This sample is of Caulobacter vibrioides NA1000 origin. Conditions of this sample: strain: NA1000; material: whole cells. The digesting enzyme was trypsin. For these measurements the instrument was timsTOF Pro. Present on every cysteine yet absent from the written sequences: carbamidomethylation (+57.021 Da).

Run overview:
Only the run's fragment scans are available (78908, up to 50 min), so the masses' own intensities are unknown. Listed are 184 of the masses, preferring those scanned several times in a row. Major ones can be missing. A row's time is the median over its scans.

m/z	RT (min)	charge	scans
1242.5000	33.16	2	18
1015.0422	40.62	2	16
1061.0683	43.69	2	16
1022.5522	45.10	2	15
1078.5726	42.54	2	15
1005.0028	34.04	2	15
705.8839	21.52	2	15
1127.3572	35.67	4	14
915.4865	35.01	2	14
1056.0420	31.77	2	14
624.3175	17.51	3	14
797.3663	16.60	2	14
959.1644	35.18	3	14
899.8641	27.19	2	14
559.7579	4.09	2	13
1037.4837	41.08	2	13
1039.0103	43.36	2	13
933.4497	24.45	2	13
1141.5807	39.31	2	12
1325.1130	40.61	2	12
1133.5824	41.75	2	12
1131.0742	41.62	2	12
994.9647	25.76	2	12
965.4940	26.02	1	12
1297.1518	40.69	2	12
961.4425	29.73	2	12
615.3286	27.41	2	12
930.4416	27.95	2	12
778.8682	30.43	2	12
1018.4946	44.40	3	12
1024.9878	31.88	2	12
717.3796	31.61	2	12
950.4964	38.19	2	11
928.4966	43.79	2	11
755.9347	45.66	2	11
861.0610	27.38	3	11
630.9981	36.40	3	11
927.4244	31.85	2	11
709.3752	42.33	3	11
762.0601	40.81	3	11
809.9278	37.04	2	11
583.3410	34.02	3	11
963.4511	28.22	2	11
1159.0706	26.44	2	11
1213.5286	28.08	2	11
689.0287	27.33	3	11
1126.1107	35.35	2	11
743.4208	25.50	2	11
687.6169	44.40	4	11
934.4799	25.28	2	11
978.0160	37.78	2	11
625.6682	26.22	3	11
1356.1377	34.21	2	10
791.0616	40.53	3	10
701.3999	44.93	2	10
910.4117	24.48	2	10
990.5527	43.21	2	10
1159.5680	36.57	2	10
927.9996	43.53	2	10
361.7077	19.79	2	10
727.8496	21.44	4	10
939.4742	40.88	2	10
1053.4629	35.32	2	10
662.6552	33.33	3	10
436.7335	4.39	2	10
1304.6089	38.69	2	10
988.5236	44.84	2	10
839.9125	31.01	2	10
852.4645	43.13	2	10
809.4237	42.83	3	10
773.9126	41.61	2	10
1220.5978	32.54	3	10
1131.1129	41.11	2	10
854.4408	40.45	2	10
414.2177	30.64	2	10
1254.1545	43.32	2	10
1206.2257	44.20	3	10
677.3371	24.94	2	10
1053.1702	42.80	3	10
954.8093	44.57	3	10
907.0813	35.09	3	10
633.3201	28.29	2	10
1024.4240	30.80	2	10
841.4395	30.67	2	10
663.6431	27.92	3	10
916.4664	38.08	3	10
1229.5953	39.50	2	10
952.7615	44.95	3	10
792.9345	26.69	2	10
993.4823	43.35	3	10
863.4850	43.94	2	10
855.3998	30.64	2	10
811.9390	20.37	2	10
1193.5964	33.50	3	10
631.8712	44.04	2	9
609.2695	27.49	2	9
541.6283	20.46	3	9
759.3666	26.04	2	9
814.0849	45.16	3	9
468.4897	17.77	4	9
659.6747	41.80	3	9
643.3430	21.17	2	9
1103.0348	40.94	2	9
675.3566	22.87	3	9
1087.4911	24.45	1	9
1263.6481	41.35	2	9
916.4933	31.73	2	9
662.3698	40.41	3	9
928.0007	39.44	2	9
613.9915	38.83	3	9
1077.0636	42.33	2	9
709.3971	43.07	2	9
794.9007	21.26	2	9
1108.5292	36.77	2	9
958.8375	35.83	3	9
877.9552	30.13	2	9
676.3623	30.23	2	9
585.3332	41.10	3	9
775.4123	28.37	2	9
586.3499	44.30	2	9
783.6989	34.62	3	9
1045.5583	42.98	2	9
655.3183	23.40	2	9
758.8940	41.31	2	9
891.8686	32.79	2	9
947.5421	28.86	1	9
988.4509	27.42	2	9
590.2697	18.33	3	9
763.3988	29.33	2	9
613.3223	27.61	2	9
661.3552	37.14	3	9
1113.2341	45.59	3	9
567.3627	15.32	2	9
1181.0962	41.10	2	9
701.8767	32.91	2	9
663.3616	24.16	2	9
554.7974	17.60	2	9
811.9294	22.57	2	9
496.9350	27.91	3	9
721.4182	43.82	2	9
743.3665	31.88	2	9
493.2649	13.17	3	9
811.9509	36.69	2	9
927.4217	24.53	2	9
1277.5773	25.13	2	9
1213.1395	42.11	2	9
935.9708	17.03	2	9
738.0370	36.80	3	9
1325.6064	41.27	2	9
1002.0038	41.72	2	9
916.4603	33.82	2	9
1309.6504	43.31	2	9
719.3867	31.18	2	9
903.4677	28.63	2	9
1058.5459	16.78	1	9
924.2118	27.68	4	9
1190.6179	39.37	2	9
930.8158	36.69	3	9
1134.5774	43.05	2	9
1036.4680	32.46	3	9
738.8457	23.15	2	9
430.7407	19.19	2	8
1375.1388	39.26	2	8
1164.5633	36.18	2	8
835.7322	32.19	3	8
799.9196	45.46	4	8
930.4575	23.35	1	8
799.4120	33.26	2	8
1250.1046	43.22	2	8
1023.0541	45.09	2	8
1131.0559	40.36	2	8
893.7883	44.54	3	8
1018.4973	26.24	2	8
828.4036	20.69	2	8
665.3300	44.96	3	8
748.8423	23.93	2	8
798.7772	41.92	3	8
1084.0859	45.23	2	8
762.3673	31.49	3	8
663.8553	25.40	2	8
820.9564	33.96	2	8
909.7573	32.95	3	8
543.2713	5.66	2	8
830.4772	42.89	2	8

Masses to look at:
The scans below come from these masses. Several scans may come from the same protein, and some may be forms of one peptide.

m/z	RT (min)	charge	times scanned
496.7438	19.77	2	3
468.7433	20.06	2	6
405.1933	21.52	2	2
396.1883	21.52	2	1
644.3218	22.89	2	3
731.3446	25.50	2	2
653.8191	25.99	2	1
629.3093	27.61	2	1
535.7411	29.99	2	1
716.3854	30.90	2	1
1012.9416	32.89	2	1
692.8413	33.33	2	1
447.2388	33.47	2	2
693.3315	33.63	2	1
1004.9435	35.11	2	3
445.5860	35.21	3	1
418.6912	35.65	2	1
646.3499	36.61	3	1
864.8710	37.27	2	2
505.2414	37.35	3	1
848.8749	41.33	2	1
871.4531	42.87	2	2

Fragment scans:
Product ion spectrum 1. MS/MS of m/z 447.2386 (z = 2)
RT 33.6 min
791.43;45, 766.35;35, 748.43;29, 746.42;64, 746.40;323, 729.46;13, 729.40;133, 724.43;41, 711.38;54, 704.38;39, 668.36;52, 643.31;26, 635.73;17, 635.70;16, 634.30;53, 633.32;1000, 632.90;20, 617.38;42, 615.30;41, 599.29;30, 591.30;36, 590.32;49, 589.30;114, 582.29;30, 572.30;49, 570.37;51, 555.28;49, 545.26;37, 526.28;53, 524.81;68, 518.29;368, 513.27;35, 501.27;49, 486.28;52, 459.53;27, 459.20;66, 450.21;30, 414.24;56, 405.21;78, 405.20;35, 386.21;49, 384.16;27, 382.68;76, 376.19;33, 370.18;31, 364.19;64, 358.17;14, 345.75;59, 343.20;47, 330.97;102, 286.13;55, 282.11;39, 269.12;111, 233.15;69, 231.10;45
Peak labels:
* 405.21 = y3
* 518.29 = y4
* 633.32 = y5
* 746.40 = y6
* 376.19 = b3
* 590.32 = b5
* 501.27 = y4-17
* 615.30 = y5-18
* 358.17 = b3-18
* 572.30 = b5-18
* 231.10 = TE internal
Sequence: FLDLTER (confidence 99%)
Source protein: Uncharacterized protein (CCNA_01480, A0A0H3C815)

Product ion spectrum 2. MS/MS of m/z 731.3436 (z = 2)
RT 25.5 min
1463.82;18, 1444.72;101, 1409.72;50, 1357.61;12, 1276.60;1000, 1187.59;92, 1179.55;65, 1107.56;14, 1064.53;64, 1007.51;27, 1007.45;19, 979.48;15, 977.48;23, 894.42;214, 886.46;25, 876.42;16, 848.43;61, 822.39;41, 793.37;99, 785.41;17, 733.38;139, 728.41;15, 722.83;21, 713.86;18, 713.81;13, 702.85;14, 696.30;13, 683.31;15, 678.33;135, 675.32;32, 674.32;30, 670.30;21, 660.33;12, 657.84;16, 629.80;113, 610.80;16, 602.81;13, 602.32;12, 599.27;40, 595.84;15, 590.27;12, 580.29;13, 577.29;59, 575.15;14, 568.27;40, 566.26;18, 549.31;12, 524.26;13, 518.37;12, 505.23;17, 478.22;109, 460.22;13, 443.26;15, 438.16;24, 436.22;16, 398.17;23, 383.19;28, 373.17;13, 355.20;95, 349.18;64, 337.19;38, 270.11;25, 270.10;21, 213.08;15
Peak labels:
* 349.18 = y3
* 478.22 = y4
* 577.29 = y5
* 678.33 = y6
* 793.37 = y7
* 894.42 = y8
* 1007.51 = y9
* 1064.53 = y10
* 1179.55 = y11
* 590.27 = y11^2
* 1276.60 = y12
* 674.32 = y13^2
* 398.17 = b4
* 568.27 = b6
* 460.22 = y4-18
* 660.33 = y6-18
* 876.42 = y8-18
* 524.26 = y10-17^2
* 629.80 = y12-18^2
* 438.16 = b5-17
* 722.83 = precursor-17^2
* 270.11 = PDG internal
* 599.27 = PDGLTD internal
Sequence: NAPDGLTDTVESSR (confidence 99%)
Source protein: Guanine deaminase (CCNA_02699, A0A0H3CCV3)

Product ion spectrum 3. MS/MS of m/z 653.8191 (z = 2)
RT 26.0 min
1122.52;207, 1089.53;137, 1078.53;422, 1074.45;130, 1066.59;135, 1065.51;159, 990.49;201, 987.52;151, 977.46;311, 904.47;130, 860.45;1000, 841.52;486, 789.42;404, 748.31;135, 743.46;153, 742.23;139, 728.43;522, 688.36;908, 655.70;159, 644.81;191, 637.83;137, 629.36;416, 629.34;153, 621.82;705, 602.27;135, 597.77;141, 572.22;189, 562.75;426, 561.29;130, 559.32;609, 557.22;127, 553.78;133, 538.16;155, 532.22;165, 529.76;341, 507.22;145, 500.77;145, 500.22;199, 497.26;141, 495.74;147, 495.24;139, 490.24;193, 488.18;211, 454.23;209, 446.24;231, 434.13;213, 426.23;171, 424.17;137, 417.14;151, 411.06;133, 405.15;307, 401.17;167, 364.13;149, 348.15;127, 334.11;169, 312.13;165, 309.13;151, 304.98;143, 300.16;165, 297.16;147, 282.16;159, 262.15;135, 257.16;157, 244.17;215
Peak labels:
* 446.24 = y4
* 559.32 = y5
* 688.36 = y6
* 789.42 = y7
* 860.45 = y8
* 1122.52 = y10
* 300.16 = b3
* 748.31 = b7
* 495.24 = y9-18^2
* 495.74 = y9-17^2
* 454.23 = b5-64
* 500.22 = b5-18
* 621.82 = precursor-64^2
* 644.81 = precursor-18^2
* 334.11 = ADM[Oxidation] internal
Sequence: LADM[Oxidation]ATELEAAR (confidence 99%)
Source protein: Acyl-CoA dehydrogenase, short-chain specific (CCNA_01412, A0A0H3C6G8)

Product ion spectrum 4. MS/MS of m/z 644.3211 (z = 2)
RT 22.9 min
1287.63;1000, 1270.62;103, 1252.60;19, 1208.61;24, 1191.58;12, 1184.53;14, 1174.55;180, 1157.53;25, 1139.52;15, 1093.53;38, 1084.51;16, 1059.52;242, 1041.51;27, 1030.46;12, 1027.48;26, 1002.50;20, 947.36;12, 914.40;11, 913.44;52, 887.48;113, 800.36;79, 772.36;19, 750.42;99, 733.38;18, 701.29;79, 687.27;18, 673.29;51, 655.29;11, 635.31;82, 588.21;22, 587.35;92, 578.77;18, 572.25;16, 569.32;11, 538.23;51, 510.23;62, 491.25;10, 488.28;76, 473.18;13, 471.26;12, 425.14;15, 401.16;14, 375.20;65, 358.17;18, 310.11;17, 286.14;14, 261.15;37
Peak labels:
* 261.15 = y3
* 375.20 = y4
* 488.28 = y5
* 587.35 = y6
* 750.42 = y7
* 887.48 = y8
* 1002.50 = y9
* 1059.52 = y10
* 1174.55 = y11
* 286.14 = b3
* 401.16 = b4
* 538.23 = b5
* 701.29 = b6
* 800.36 = b7
* 913.44 = b8
* 1027.48 = b9
* 1084.51 = b10
* 358.17 = y4-17
* 471.26 = y5-17
* 733.38 = y7-17
* 1041.51 = y10-18
* 1157.53 = y11-17
* 578.77 = y11-18^2
* 510.23 = a5
* 673.29 = a6
* 772.36 = a7
* 635.31 = precursor-18^2
* 1287.63 = precursor
* 310.11 = GDH internal
* 425.14 = DGDH internal
* 473.18 = GDHY internal
Sequence: LDGDHYVLNGGK (confidence 99%)
Source protein: Acyl-CoA dehydrogenase, short-chain specific (CCNA_01412, A0A0H3C6G8)

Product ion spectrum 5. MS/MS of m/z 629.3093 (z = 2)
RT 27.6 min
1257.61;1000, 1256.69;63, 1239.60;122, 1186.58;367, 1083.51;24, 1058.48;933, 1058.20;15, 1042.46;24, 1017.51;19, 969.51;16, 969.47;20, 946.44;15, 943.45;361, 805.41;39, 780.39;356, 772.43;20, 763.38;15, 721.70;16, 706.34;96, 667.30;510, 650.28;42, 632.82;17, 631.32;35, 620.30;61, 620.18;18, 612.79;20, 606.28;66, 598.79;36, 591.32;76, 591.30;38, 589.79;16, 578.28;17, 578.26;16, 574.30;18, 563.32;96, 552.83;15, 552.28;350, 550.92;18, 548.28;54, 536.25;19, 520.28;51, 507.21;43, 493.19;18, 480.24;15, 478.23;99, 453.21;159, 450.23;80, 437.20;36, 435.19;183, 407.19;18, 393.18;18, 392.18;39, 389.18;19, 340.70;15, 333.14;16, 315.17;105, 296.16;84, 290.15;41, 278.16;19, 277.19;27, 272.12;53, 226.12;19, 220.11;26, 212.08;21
Peak labels:
* 290.15 = y2
* 453.21 = y3
* 552.28 = y4
* 667.30 = y5
* 780.39 = y6
* 943.45 = y7
* 1058.48 = y8
* 1186.58 = y9
* 315.17 = b3
* 478.23 = b4
* 591.32 = b5
* 296.16 = b5^2
* 706.34 = b6
* 805.41 = b7
* 1083.51 = b9
* 650.28 = y5-17
* 450.23 = a4
* 563.32 = a5
* 620.30 = precursor-18^2
* 1257.61 = precursor
* 392.18 = DYL internal
* 407.19 = KDY internal
* 493.19 = DVYD internal
* 507.21 = DYLD internal
* 520.28 = KDYL internal
Sequence: AKDYLDVYDR (confidence 99%)
Source protein: Guanine deaminase (CCNA_02699, A0A0H3CCV3)

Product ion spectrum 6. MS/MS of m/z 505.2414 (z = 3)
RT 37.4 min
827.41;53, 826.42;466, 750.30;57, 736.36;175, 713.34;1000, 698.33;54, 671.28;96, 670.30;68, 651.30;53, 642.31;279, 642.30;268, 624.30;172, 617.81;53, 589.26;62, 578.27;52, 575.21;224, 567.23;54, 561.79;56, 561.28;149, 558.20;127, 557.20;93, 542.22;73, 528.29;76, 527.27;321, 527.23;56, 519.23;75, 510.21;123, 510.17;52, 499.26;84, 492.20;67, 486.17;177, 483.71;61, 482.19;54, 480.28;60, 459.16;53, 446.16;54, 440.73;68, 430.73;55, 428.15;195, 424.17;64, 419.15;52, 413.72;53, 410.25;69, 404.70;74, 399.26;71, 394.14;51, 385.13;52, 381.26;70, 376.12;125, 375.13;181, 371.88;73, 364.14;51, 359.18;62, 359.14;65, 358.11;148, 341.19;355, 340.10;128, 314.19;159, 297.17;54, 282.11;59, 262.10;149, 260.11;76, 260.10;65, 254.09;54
Peak labels:
* 341.19 = y3
* 527.27 = y4
* 642.30 = y5
* 713.34 = y6
* 826.42 = y7
* 413.72 = y7^2
* 376.12 = b3
* 575.21 = b5
* 624.30 = y5-18
* 404.70 = y7-18^2
* 561.28 = y10-17^2
* 358.11 = b3-18
* 486.17 = b4-18
* 557.20 = b5-18
* 671.28 = b6-17
* 375.13 = DMQ internal
* 510.21 = ADWH internal
Sequence: EDMQALIADWHGK (confidence 99%)
Source protein: Guanine deaminase (CCNA_02699, A0A0H3CCV3)

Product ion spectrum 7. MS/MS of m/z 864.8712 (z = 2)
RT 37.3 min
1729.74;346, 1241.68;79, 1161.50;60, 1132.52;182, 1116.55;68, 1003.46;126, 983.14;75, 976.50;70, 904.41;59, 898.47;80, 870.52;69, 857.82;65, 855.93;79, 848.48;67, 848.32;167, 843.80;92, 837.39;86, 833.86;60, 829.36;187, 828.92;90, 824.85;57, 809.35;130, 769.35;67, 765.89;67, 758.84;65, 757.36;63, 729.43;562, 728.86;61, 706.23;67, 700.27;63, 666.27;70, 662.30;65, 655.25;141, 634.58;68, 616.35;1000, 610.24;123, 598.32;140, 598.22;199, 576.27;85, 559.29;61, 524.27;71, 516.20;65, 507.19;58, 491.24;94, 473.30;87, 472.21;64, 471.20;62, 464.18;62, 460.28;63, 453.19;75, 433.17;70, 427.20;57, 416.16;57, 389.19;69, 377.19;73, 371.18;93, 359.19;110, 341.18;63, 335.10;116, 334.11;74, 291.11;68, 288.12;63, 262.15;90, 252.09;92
Peak labels:
* 262.15 = y2
* 655.25 = y5
* 334.11 = b3
* 598.22 = b5
* 848.32 = b7
* 507.19 = y4-17
Sequence: M[Oxidation]GEYTYSLLMM[Oxidation]DSR (confidence 55%); M[Oxidation]GEYTYSLLM[Oxidation]MDSR (confidence 35%)
The site of the modification is ambiguous.
Source protein: Uncharacterized protein (CCNA_01480, A0A0H3C815)

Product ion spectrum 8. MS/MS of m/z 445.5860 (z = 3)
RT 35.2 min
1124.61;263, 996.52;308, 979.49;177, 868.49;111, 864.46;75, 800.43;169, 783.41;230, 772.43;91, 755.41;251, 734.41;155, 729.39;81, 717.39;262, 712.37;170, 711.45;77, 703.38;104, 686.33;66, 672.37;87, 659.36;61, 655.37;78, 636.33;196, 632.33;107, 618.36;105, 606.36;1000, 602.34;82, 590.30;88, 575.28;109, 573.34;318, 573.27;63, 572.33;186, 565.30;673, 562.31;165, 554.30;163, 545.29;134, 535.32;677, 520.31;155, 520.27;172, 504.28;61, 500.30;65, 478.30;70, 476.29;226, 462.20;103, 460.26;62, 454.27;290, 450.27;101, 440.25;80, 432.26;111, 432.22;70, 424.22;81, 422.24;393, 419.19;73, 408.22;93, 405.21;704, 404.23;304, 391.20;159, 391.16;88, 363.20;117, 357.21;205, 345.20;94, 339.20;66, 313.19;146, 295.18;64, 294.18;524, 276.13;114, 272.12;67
Peak labels:
* 294.18 = y2
* 422.24 = y3
* 535.32 = y4
* 606.36 = y5
* 734.41 = y6
* 996.52 = y8
* 1124.61 = y9
* 454.27 = b4
* 729.39 = b6
* 800.43 = b7
* 404.23 = y3-18
* 405.21 = y3-17
* 717.39 = y6-17
* 864.46 = y7-17
* 979.49 = y8-17
* 554.30 = y9-17^2
* 712.37 = b6-17
* 783.41 = b7-17
* 772.43 = a7
* 276.13 = FQ internal
* 313.19 = QAL internal
* 357.21 = LKD internal
* 391.16 = DFQ internal
* 391.20 = KDF internal
* 462.20 = DFQA internal
* 504.28 = LKDF internal
Sequence: PLKDFQALQFK (confidence 99%)
Source protein: Acyl-CoA dehydrogenase, short-chain specific (CCNA_01412, A0A0H3C6G8)

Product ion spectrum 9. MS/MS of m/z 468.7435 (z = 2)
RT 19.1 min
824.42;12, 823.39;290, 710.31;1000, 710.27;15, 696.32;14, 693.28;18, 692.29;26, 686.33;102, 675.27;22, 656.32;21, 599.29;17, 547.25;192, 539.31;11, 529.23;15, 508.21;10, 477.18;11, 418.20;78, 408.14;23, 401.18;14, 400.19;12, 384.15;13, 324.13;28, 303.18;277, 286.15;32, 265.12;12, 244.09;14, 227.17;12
Peak labels:
* 303.18 = y2
* 418.20 = y3
* 547.25 = y4
* 710.31 = y5
* 823.39 = y6
* 227.17 = b2
* 286.15 = y2-17
* 400.19 = y3-18
* 401.18 = y3-17
* 265.12 = y4-18^2
* 692.29 = y5-18
* 693.28 = y5-17
* 244.09 = DQ internal
* 408.14 = YED internal
Sequence: IIYEDQR (confidence 99%)
Source protein: Uncharacterized protein (CCNA_01480, A0A0H3C815)

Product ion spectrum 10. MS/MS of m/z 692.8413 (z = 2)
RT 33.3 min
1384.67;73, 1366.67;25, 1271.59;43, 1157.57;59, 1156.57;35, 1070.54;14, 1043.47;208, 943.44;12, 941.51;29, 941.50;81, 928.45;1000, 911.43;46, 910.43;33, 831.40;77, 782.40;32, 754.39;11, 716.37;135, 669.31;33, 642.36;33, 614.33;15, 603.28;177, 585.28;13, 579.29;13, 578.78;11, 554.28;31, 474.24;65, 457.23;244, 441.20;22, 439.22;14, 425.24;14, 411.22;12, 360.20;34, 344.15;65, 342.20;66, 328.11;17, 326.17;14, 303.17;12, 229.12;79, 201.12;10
Peak labels:
* 303.17 = y3
* 360.20 = y4
* 474.24 = y5
* 603.28 = y6
* 716.37 = y7
* 831.40 = y8
* 928.45 = y9
* 1043.47 = y10
* 1156.57 = y11
* 578.78 = y11^2
* 1271.59 = y12
* 229.12 = b2
* 342.20 = b3
* 457.23 = b4
* 554.28 = b5
* 669.31 = b6
* 782.40 = b7
* 911.43 = b8
* 585.28 = y6-18
* 910.43 = y9-18
* 439.22 = b4-18
* 201.12 = a2
* 754.39 = a7
* 1384.67 = precursor
* 326.17 = LDP internal
* 328.11 = DPD internal
* 344.15 = DLD internal
* 441.20 = DLDP internal
* 579.29 = y11^2 isotope
Sequence: IDLDPDIENGAGR (confidence 99%)
Source protein: Uncharacterized protein (CCNA_01480, A0A0H3C815)

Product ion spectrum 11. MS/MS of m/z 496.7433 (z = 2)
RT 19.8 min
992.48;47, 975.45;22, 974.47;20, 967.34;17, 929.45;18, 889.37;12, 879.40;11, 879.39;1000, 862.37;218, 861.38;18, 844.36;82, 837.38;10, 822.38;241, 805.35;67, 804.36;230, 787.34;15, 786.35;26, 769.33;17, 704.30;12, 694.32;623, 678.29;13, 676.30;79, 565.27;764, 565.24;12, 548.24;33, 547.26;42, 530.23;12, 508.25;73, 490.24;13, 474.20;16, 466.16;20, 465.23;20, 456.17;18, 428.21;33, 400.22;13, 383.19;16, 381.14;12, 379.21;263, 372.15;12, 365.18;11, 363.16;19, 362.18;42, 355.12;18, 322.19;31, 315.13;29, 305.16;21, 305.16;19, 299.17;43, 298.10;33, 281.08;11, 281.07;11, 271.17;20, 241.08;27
Peak labels:
* 322.19 = y2
* 379.21 = y3
* 508.25 = y4
* 565.27 = y5
* 694.32 = y6
* 822.38 = y7
* 879.39 = y8
* 299.17 = b3
* 428.21 = b4
* 305.16 = y2-17
* 362.18 = y3-17
* 490.24 = y4-18
* 547.26 = y5-18
* 548.24 = y5-17
* 676.30 = y6-18
* 804.36 = y7-18
* 805.35 = y7-17
* 861.38 = y8-18
* 862.37 = y8-17
* 271.17 = a3
* 400.22 = a4
* 992.48 = precursor
* 315.13 = GQE internal
Sequence: IGQEGEGFR (confidence 99%)
Source protein: Acyl-CoA dehydrogenase, short-chain specific (CCNA_01412, A0A0H3C6G8)

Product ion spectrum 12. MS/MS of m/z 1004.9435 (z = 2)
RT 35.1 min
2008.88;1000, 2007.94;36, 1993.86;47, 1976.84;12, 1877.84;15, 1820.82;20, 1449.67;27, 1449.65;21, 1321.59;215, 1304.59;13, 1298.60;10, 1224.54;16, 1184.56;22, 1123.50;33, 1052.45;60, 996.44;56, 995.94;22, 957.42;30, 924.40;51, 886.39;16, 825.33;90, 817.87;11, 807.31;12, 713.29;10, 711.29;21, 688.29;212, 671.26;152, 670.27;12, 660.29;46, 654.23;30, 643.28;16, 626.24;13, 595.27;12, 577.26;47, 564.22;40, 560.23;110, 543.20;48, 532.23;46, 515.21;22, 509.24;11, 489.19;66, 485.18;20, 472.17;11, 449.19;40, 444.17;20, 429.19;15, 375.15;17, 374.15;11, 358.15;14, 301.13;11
Peak labels:
* 449.19 = y3
* 564.22 = y4
* 711.29 = y5
* 825.33 = y6
* 924.40 = y7
* 1052.45 = y8
* 1123.50 = y9
* 1224.54 = y10
* 1321.59 = y11
* 1449.65 = y12
* 817.87 = y14^2
* 1820.82 = y15
* 1877.84 = y16
* 375.15 = b3
* 489.19 = b4
* 560.23 = b5
* 688.29 = b6
* 886.39 = b8
* 957.42 = b9
* 1184.56 = b11
* 1298.60 = b12
* 807.31 = y6-18
* 472.17 = b4-17
* 543.20 = b5-17
* 670.27 = b6-18
* 671.26 = b6-17
* 532.23 = a5
* 660.29 = a6
* 995.94 = precursor-18^2
* 996.44 = precursor-17^2
* 2008.88 = precursor
* 358.15 = GWN internal
Sequence: MGWNAQPTAQVNFDNCR (confidence 99%)
Source protein: Acyl-CoA dehydrogenase, short-chain specific (CCNA_01412, A0A0H3C6G8)

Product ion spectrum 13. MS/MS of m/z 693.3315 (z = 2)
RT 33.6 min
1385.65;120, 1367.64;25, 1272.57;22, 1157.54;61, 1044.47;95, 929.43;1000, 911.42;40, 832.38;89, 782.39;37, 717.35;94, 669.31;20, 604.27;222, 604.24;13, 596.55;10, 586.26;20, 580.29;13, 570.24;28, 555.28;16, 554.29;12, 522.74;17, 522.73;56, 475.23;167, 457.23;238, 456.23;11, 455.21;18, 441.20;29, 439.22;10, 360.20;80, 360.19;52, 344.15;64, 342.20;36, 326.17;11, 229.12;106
Compared with scan 10, this peptide measures about 0.98 Da heavier. Recurring here: that scan's b2, b3, b4, b5, b6, b7, b8 and y4. Moved by the same mass: that scan's y5 to 475.23, y6 to 604.27, y7 to 717.35, y8 to 832.38, y9 to 929.43.
Peak labels:
* 360.20 = y4
* 475.23 = y5
* 604.27 = y6
* 717.35 = y7
* 832.38 = y8
* 929.43 = y9
* 1044.47 = y10
* 522.73 = y10^2
* 1157.54 = y11
* 1272.57 = y12
* 229.12 = b2
* 342.20 = b3
* 457.23 = b4
* 554.29 = b5
* 669.31 = b6
* 782.39 = b7
* 911.42 = b8
* 586.26 = y6-18
* 439.22 = b4-18
* 1385.65 = precursor
* 344.15 = DLD internal
* 441.20 = DLDP internal
* 455.21 = PDIE internal
* 570.24 = PDIEN[Deamidated] internal
Sequence: IDLDPDIEN[Deamidated]GAGR (confidence 99%)
Source protein: Uncharacterized protein (CCNA_01480, A0A0H3C815)

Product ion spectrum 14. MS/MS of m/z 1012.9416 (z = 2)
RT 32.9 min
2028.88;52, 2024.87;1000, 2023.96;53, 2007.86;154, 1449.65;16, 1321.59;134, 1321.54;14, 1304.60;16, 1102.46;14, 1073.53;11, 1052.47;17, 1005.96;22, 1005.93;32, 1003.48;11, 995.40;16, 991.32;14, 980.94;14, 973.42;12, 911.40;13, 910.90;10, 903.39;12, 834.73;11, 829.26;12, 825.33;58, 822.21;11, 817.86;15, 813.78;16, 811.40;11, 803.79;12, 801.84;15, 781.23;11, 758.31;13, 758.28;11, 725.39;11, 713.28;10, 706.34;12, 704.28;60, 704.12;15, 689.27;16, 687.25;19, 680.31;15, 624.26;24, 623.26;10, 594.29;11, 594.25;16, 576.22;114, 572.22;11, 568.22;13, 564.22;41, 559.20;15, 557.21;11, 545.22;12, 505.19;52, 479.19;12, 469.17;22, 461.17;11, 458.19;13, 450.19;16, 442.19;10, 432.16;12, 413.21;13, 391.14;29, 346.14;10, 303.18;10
Compared with scan 12, this peptide measures about 16.00 Da heavier. Shared peaks include scan 12's y4, y6, y8, y11, y12 and y14^2. Shifted by that mass: scan 12's b4 to 505.19, b5 to 576.22, b6 to 704.28, b9 to 973.42.
Peak labels:
* 564.22 = y4
* 825.33 = y6
* 1052.47 = y8
* 1321.59 = y11
* 1449.65 = y12
* 817.86 = y14^2
* 910.90 = y15^2
* 505.19 = b4
* 576.22 = b5
* 704.28 = b6
* 973.42 = b9
* 559.20 = b5-17
* 687.25 = b6-17
* 980.94 = precursor-64^2
* 2024.87 = precursor
* 413.21 = AQVN internal
* 911.40 = y15^2 isotope
Sequence: M[Oxidation]GWNAQPTAQVNFDNCR (confidence 99%)
Source protein: Acyl-CoA dehydrogenase, short-chain specific (CCNA_01412, A0A0H3C6G8)

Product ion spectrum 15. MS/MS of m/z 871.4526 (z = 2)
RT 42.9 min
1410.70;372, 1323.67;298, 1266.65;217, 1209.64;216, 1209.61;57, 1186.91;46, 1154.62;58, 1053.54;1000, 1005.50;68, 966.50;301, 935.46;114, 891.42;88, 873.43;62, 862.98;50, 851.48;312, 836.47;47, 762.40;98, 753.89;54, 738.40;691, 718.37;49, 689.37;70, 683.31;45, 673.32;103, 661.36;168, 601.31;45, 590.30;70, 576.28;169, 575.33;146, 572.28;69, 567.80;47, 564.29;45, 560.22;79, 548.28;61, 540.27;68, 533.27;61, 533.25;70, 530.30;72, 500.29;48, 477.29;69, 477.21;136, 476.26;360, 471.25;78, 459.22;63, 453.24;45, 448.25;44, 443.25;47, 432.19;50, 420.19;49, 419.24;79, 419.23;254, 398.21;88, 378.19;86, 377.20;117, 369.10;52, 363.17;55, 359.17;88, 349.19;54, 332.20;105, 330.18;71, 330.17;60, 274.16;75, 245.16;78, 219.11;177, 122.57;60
Peak labels:
* 377.20 = y3
* 476.26 = y4
* 575.33 = y5
* 738.40 = y6
* 851.48 = y7
* 966.50 = y8
* 1053.54 = y9
* 1209.64 = y11
* 1323.67 = y13
* 1410.70 = y14
* 762.40 = y15^2
* 219.11 = b2
* 332.20 = b3
* 419.23 = b4
* 533.27 = b6
* 590.30 = b7
* 689.37 = b8
* 891.42 = b10
* 1266.65 = b13
* 567.80 = y10-18^2
* 753.89 = y15-17^2
* 572.28 = b7-18
* 873.43 = b10-18
* 661.36 = a8
* 330.18 = VVM internal
Sequence: AFISGGGVSDIYVVMAR (confidence 99%)
Source protein: Acyl-CoA dehydrogenase, short-chain specific (CCNA_01412, A0A0H3C6G8)

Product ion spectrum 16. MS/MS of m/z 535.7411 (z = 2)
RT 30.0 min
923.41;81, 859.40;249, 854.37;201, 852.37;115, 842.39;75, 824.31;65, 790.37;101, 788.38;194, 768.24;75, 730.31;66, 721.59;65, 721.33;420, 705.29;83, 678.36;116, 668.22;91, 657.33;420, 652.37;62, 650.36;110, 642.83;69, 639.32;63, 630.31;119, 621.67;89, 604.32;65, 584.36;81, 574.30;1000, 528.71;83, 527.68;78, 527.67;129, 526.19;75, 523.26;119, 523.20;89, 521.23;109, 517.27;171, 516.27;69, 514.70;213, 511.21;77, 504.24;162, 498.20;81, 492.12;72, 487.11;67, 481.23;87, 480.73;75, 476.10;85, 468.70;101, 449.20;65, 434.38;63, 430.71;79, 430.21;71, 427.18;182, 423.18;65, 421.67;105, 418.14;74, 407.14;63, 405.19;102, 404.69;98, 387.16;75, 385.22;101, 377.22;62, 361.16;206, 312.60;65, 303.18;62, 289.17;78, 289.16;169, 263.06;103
Peak labels:
* 289.17 = y3
* 517.27 = y5
* 574.30 = y6
* 721.33 = y7
* 361.16 = y7^2
* 852.37 = y8
* 923.41 = y9
* 387.16 = y4-17
* 657.33 = y7-64
* 859.40 = y9-64
* 407.14 = AMM[Oxidation]G internal
Sequence: FAMM[Oxidation]GLDGGR (confidence 99%)
Source protein: Acyl-CoA dehydrogenase, short-chain specific (CCNA_01412, A0A0H3C6G8)

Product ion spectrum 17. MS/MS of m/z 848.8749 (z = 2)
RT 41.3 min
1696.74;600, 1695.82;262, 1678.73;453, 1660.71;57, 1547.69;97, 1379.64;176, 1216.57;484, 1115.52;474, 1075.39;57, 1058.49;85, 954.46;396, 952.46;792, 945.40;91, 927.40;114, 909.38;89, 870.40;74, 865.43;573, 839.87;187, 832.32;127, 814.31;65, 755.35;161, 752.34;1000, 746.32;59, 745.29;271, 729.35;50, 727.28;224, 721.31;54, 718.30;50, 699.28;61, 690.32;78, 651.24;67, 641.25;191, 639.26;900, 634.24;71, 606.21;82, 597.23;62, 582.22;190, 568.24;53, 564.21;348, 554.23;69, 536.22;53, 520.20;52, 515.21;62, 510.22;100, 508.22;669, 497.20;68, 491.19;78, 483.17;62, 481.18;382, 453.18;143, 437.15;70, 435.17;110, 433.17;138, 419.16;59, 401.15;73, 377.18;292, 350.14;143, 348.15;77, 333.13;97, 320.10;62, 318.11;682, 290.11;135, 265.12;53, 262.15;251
Peak labels:
* 262.15 = y2
* 377.18 = y3
* 508.22 = y4
* 639.26 = y5
* 752.34 = y6
* 865.43 = y7
* 952.46 = y8
* 1115.52 = y9
* 1216.57 = y10
* 1379.64 = y11
* 690.32 = y11^2
* 318.11 = b3
* 481.18 = b4
* 582.22 = b5
* 745.29 = b6
* 832.32 = b7
* 945.40 = b8
* 1058.49 = b9
* 491.19 = y4-17
* 746.32 = y12-17^2
* 1547.69 = y13-18
* 564.21 = b5-18
* 727.28 = b6-18
* 814.31 = b7-18
* 927.40 = b8-18
* 290.11 = a3
* 453.18 = a4
* 554.23 = a5
* 839.87 = precursor-18^2
* 1696.74 = precursor
* 265.12 = YT internal
* 350.14 = GEY internal
* 515.21 = YTYS internal
Sequence: MGEYTYSLLMMDSR (confidence 99%)
Source protein: Uncharacterized protein (CCNA_01480, A0A0H3C815)

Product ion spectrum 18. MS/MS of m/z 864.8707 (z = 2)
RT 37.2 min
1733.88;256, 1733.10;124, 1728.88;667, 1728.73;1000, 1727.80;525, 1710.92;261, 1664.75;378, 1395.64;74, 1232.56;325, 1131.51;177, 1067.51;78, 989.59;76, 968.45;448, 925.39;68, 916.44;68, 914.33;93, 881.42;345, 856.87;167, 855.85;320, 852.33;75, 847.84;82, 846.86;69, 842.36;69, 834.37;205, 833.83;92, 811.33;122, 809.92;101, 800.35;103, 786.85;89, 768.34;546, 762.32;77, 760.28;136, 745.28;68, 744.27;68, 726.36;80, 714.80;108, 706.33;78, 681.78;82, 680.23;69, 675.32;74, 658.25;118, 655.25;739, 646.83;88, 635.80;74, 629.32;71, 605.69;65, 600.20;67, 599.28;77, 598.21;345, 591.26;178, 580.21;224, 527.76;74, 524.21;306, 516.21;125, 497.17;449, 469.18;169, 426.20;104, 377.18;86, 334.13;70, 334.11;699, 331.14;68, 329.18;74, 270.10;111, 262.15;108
Peak labels:
* 262.15 = y2
* 377.18 = y3
* 524.21 = y4
* 655.25 = y5
* 768.34 = y6
* 881.42 = y7
* 968.45 = y8
* 1131.51 = y9
* 1232.56 = y10
* 1395.64 = y11
* 334.11 = b3
* 497.17 = b4
* 598.21 = b5
* 591.26 = y5-64
* 1067.51 = y9-64
* 580.21 = b5-18
* 469.18 = a4
* 855.85 = precursor-18^2
* 1728.73 = precursor
Sequence: M[Oxidation]GEYTYSLLMM[Oxidation]DSR (confidence 95%)
Source protein: Uncharacterized protein (CCNA_01480, A0A0H3C815)

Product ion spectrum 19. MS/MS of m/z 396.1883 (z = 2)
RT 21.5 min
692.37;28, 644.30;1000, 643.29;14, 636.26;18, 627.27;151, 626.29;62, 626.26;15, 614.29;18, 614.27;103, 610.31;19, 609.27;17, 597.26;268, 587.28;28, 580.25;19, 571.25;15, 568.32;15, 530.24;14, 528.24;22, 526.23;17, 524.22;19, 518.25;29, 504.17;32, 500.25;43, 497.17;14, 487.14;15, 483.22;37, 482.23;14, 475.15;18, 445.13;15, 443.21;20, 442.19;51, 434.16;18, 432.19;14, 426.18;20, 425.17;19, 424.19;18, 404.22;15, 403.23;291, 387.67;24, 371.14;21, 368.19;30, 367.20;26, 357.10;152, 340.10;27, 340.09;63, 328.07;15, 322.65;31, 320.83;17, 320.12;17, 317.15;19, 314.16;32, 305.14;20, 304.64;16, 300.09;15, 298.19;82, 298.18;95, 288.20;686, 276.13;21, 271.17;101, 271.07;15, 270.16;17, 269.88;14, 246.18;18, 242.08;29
Peak labels:
* 288.20 = y2
* 403.23 = y3
* 500.25 = y4
* 587.28 = y5
* 644.30 = y6
* 322.65 = y6^2
* 504.17 = b5
* 271.17 = y2-17
* 482.23 = y4-18
* 483.22 = y4-17
* 626.29 = y6-18
* 627.27 = y6-17
* 371.14 = b4-18
* 387.67 = precursor-17^2
* 242.08 = GSD[Dehydrated] internal
Sequence: FGSD[Dehydrated]DLR (confidence 80%); FGS[Dehydrated]DDLR (confidence 5%)
The site of the modification is ambiguous.
Source protein: Acyl-CoA dehydrogenase, short-chain specific (CCNA_01412, A0A0H3C6G8)

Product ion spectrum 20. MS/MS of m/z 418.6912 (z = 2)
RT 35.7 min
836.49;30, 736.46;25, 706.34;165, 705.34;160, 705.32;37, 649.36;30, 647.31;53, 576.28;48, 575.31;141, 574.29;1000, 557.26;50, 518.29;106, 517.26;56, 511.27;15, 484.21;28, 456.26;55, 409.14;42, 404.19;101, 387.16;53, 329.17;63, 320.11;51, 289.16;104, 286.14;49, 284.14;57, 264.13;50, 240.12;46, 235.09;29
Relative to scan 16, this peptide measures about 234.10 Da lighter. Shared peaks include scan 16's y3, y5 and y6.
Peak labels:
* 289.16 = y3
* 404.19 = y4
* 517.26 = y5
* 574.29 = y6
* 705.34 = y7
* 320.11 = b3
* 387.16 = y4-17
* 557.26 = y6-17
* 235.09 = a2
* 286.14 = GLD internal
Sequence: MMGLDGGR (confidence 99%)
Source protein: Acyl-CoA dehydrogenase, short-chain specific (CCNA_01412, A0A0H3C6G8)

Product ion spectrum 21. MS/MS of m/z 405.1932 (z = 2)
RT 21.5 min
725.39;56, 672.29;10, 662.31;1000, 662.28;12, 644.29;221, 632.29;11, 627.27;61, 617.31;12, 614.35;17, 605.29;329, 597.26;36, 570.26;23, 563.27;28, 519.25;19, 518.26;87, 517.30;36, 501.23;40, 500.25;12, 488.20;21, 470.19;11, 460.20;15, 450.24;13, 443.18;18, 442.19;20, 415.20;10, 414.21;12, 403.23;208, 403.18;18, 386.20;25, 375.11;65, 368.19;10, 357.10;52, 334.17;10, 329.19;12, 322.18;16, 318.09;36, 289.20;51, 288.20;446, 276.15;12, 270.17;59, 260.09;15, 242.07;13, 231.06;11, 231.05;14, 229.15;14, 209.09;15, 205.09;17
Peak labels:
* 288.20 = y2
* 403.23 = y3
* 518.26 = y4
* 605.29 = y5
* 662.31 = y6
* 205.09 = b2
* 386.20 = y3-17
* 500.25 = y4-18
* 501.23 = y4-17
* 644.29 = y6-18
* 231.06 = DD internal
* 260.09 = GSD internal
* 318.09 = SDD internal
* 375.11 = GSDD internal
Sequence: FGSDDLR (confidence 99%)
Source protein: Acyl-CoA dehydrogenase, short-chain specific (CCNA_01412, A0A0H3C6G8)

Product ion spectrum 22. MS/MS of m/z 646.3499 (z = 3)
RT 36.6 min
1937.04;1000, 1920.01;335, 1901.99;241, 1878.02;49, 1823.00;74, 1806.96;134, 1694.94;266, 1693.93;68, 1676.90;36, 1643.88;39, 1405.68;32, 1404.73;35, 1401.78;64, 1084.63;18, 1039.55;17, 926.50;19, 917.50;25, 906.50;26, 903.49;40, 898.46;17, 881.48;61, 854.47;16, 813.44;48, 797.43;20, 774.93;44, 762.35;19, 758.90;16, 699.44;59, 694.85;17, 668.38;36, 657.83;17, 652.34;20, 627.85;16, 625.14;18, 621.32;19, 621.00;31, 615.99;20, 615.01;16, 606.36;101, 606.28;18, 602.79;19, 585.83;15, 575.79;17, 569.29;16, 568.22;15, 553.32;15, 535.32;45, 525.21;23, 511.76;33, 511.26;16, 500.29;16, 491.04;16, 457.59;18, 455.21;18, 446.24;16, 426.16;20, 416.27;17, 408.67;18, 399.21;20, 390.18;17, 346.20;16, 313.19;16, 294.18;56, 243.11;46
Against scan 8, the neutral mass is about 602.29 Da heavier. Recurring here: scan 8's y2, y4 and y5.
Peak labels:
* 294.18 = y2
* 535.32 = y4
* 606.36 = y5
* 881.48 = y7
* 1694.94 = y14
* 1823.00 = y15
* 243.11 = b2
* 390.18 = b3
* 813.44 = b7
* 1643.88 = b14
* 1676.90 = y14-18
* 903.49 = y15-17^2
* 1039.55 = b9-17
* 657.83 = b11-17^2
* 1937.04 = precursor
* 313.19 = QAL internal
Sequence: NQFGRPLKDFQALQFK (confidence 99%)
Source protein: Acyl-CoA dehydrogenase, short-chain specific (CCNA_01412, A0A0H3C6G8)

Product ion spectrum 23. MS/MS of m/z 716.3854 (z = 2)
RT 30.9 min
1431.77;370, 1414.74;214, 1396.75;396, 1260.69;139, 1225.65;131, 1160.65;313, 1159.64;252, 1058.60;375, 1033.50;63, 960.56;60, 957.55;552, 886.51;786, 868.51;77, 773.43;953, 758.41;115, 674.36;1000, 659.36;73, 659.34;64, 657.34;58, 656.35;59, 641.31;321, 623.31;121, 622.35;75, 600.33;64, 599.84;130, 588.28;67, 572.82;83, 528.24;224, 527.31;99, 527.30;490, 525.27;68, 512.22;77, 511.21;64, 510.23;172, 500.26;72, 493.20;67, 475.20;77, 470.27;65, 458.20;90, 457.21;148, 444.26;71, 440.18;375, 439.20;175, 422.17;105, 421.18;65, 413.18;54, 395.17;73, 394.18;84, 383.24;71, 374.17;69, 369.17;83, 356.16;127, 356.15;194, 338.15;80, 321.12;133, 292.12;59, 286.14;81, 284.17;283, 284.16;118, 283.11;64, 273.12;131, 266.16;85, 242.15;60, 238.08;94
Peak labels:
* 284.17 = y2
* 383.24 = y3
* 470.27 = y4
* 527.30 = y5
* 674.36 = y6
* 773.43 = y7
* 886.51 = y8
* 957.55 = y9
* 1058.60 = y10
* 1159.64 = y11
* 1260.69 = y12
* 659.36 = y13^2
* 273.12 = b3
* 374.17 = b4
* 659.34 = b7
* 758.41 = b8
* 266.16 = y2-18
* 656.35 = y6-18
* 657.34 = y6-17
* 868.51 = y8-18
* 622.35 = y12-17^2
* 356.15 = b4-18
* 457.21 = b5-18
* 528.24 = b6-18
* 641.31 = b7-18
* 1431.77 = precursor
* 1160.65 = y11 isotope
Sequence: NGTTTALVFGSVHK (confidence 99%)
Source protein: Guanine deaminase (CCNA_02699, A0A0H3CCV3)

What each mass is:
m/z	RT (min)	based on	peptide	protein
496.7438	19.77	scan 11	IGQEGEGFR	Acyl-CoA dehydrogenase, short-chain specific (A0A0H3C6G8)
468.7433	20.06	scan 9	IIYEDQR	Uncharacterized protein (A0A0H3C815)
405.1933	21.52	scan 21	FGSDDLR	Acyl-CoA dehydrogenase, short-chain specific (A0A0H3C6G8)
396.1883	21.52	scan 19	FGSD[Dehydrated]DLR (site uncertain)	Acyl-CoA dehydrogenase, short-chain specific (A0A0H3C6G8)
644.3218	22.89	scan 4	LDGDHYVLNGGK	Acyl-CoA dehydrogenase, short-chain specific (A0A0H3C6G8)
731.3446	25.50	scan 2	NAPDGLTDTVESSR	Guanine deaminase (A0A0H3CCV3)
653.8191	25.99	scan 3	LADM[Oxidation]ATELEAAR	Acyl-CoA dehydrogenase, short-chain specific (A0A0H3C6G8)
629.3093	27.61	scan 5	AKDYLDVYDR	Guanine deaminase (A0A0H3CCV3)
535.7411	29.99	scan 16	FAMM[Oxidation]GLDGGR	Acyl-CoA dehydrogenase, short-chain specific (A0A0H3C6G8)
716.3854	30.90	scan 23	NGTTTALVFGSVHK	Guanine deaminase (A0A0H3CCV3)
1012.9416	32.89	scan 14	M[Oxidation]GWNAQPTAQVNFDNCR	Acyl-CoA dehydrogenase, short-chain specific (A0A0H3C6G8)
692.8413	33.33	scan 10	IDLDPDIENGAGR	Uncharacterized protein (A0A0H3C815)
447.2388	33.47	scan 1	FLDLTER	Uncharacterized protein (A0A0H3C815)
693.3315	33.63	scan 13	IDLDPDIEN[Deamidated]GAGR	Uncharacterized protein (A0A0H3C815)
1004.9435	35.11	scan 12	MGWNAQPTAQVNFDNCR	Acyl-CoA dehydrogenase, short-chain specific (A0A0H3C6G8)
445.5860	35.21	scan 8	PLKDFQALQFK	Acyl-CoA dehydrogenase, short-chain specific (A0A0H3C6G8)
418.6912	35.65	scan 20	MMGLDGGR	Acyl-CoA dehydrogenase, short-chain specific (A0A0H3C6G8)
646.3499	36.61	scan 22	NQFGRPLKDFQALQFK	Acyl-CoA dehydrogenase, short-chain specific (A0A0H3C6G8)
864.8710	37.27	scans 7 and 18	M[Oxidation]GEYTYSLLMM[Oxidation]DSR	Uncharacterized protein (A0A0H3C815)
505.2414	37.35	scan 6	EDMQALIADWHGK	Guanine deaminase (A0A0H3CCV3)
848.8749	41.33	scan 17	MGEYTYSLLMMDSR	Uncharacterized protein (A0A0H3C815)
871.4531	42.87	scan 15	AFISGGGVSDIYVVMAR	Acyl-CoA dehydrogenase, short-chain specific (A0A0H3C6G8)

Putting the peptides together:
- Scans 1, 7, 9, 10, 13, 17 and 18: 4 peptides of Uncharacterized protein (CCNA_01480, A0A0H3C815). These scans cover residues 35-41, 97-117 and 121-133 of its 135 residues.
- Scans 2, 5, 6 and 23: 4 peptides of Guanine deaminase (CCNA_02699, A0A0H3CCV3). These scans cover residues 123-136, 163-189 and 245-254 of its 428 residues.
- Scans 3, 4, 8, 11, 12, 14, 15, 16, 19, 20, 21 and 22: 10 peptides of Acyl-CoA dehydrogenase, short-chain specific (CCNA_01412, A0A0H3C6G8). These scans cover residues 102-108, 144-172, 202-218, 225-243 and 269-296 of its 381 residues.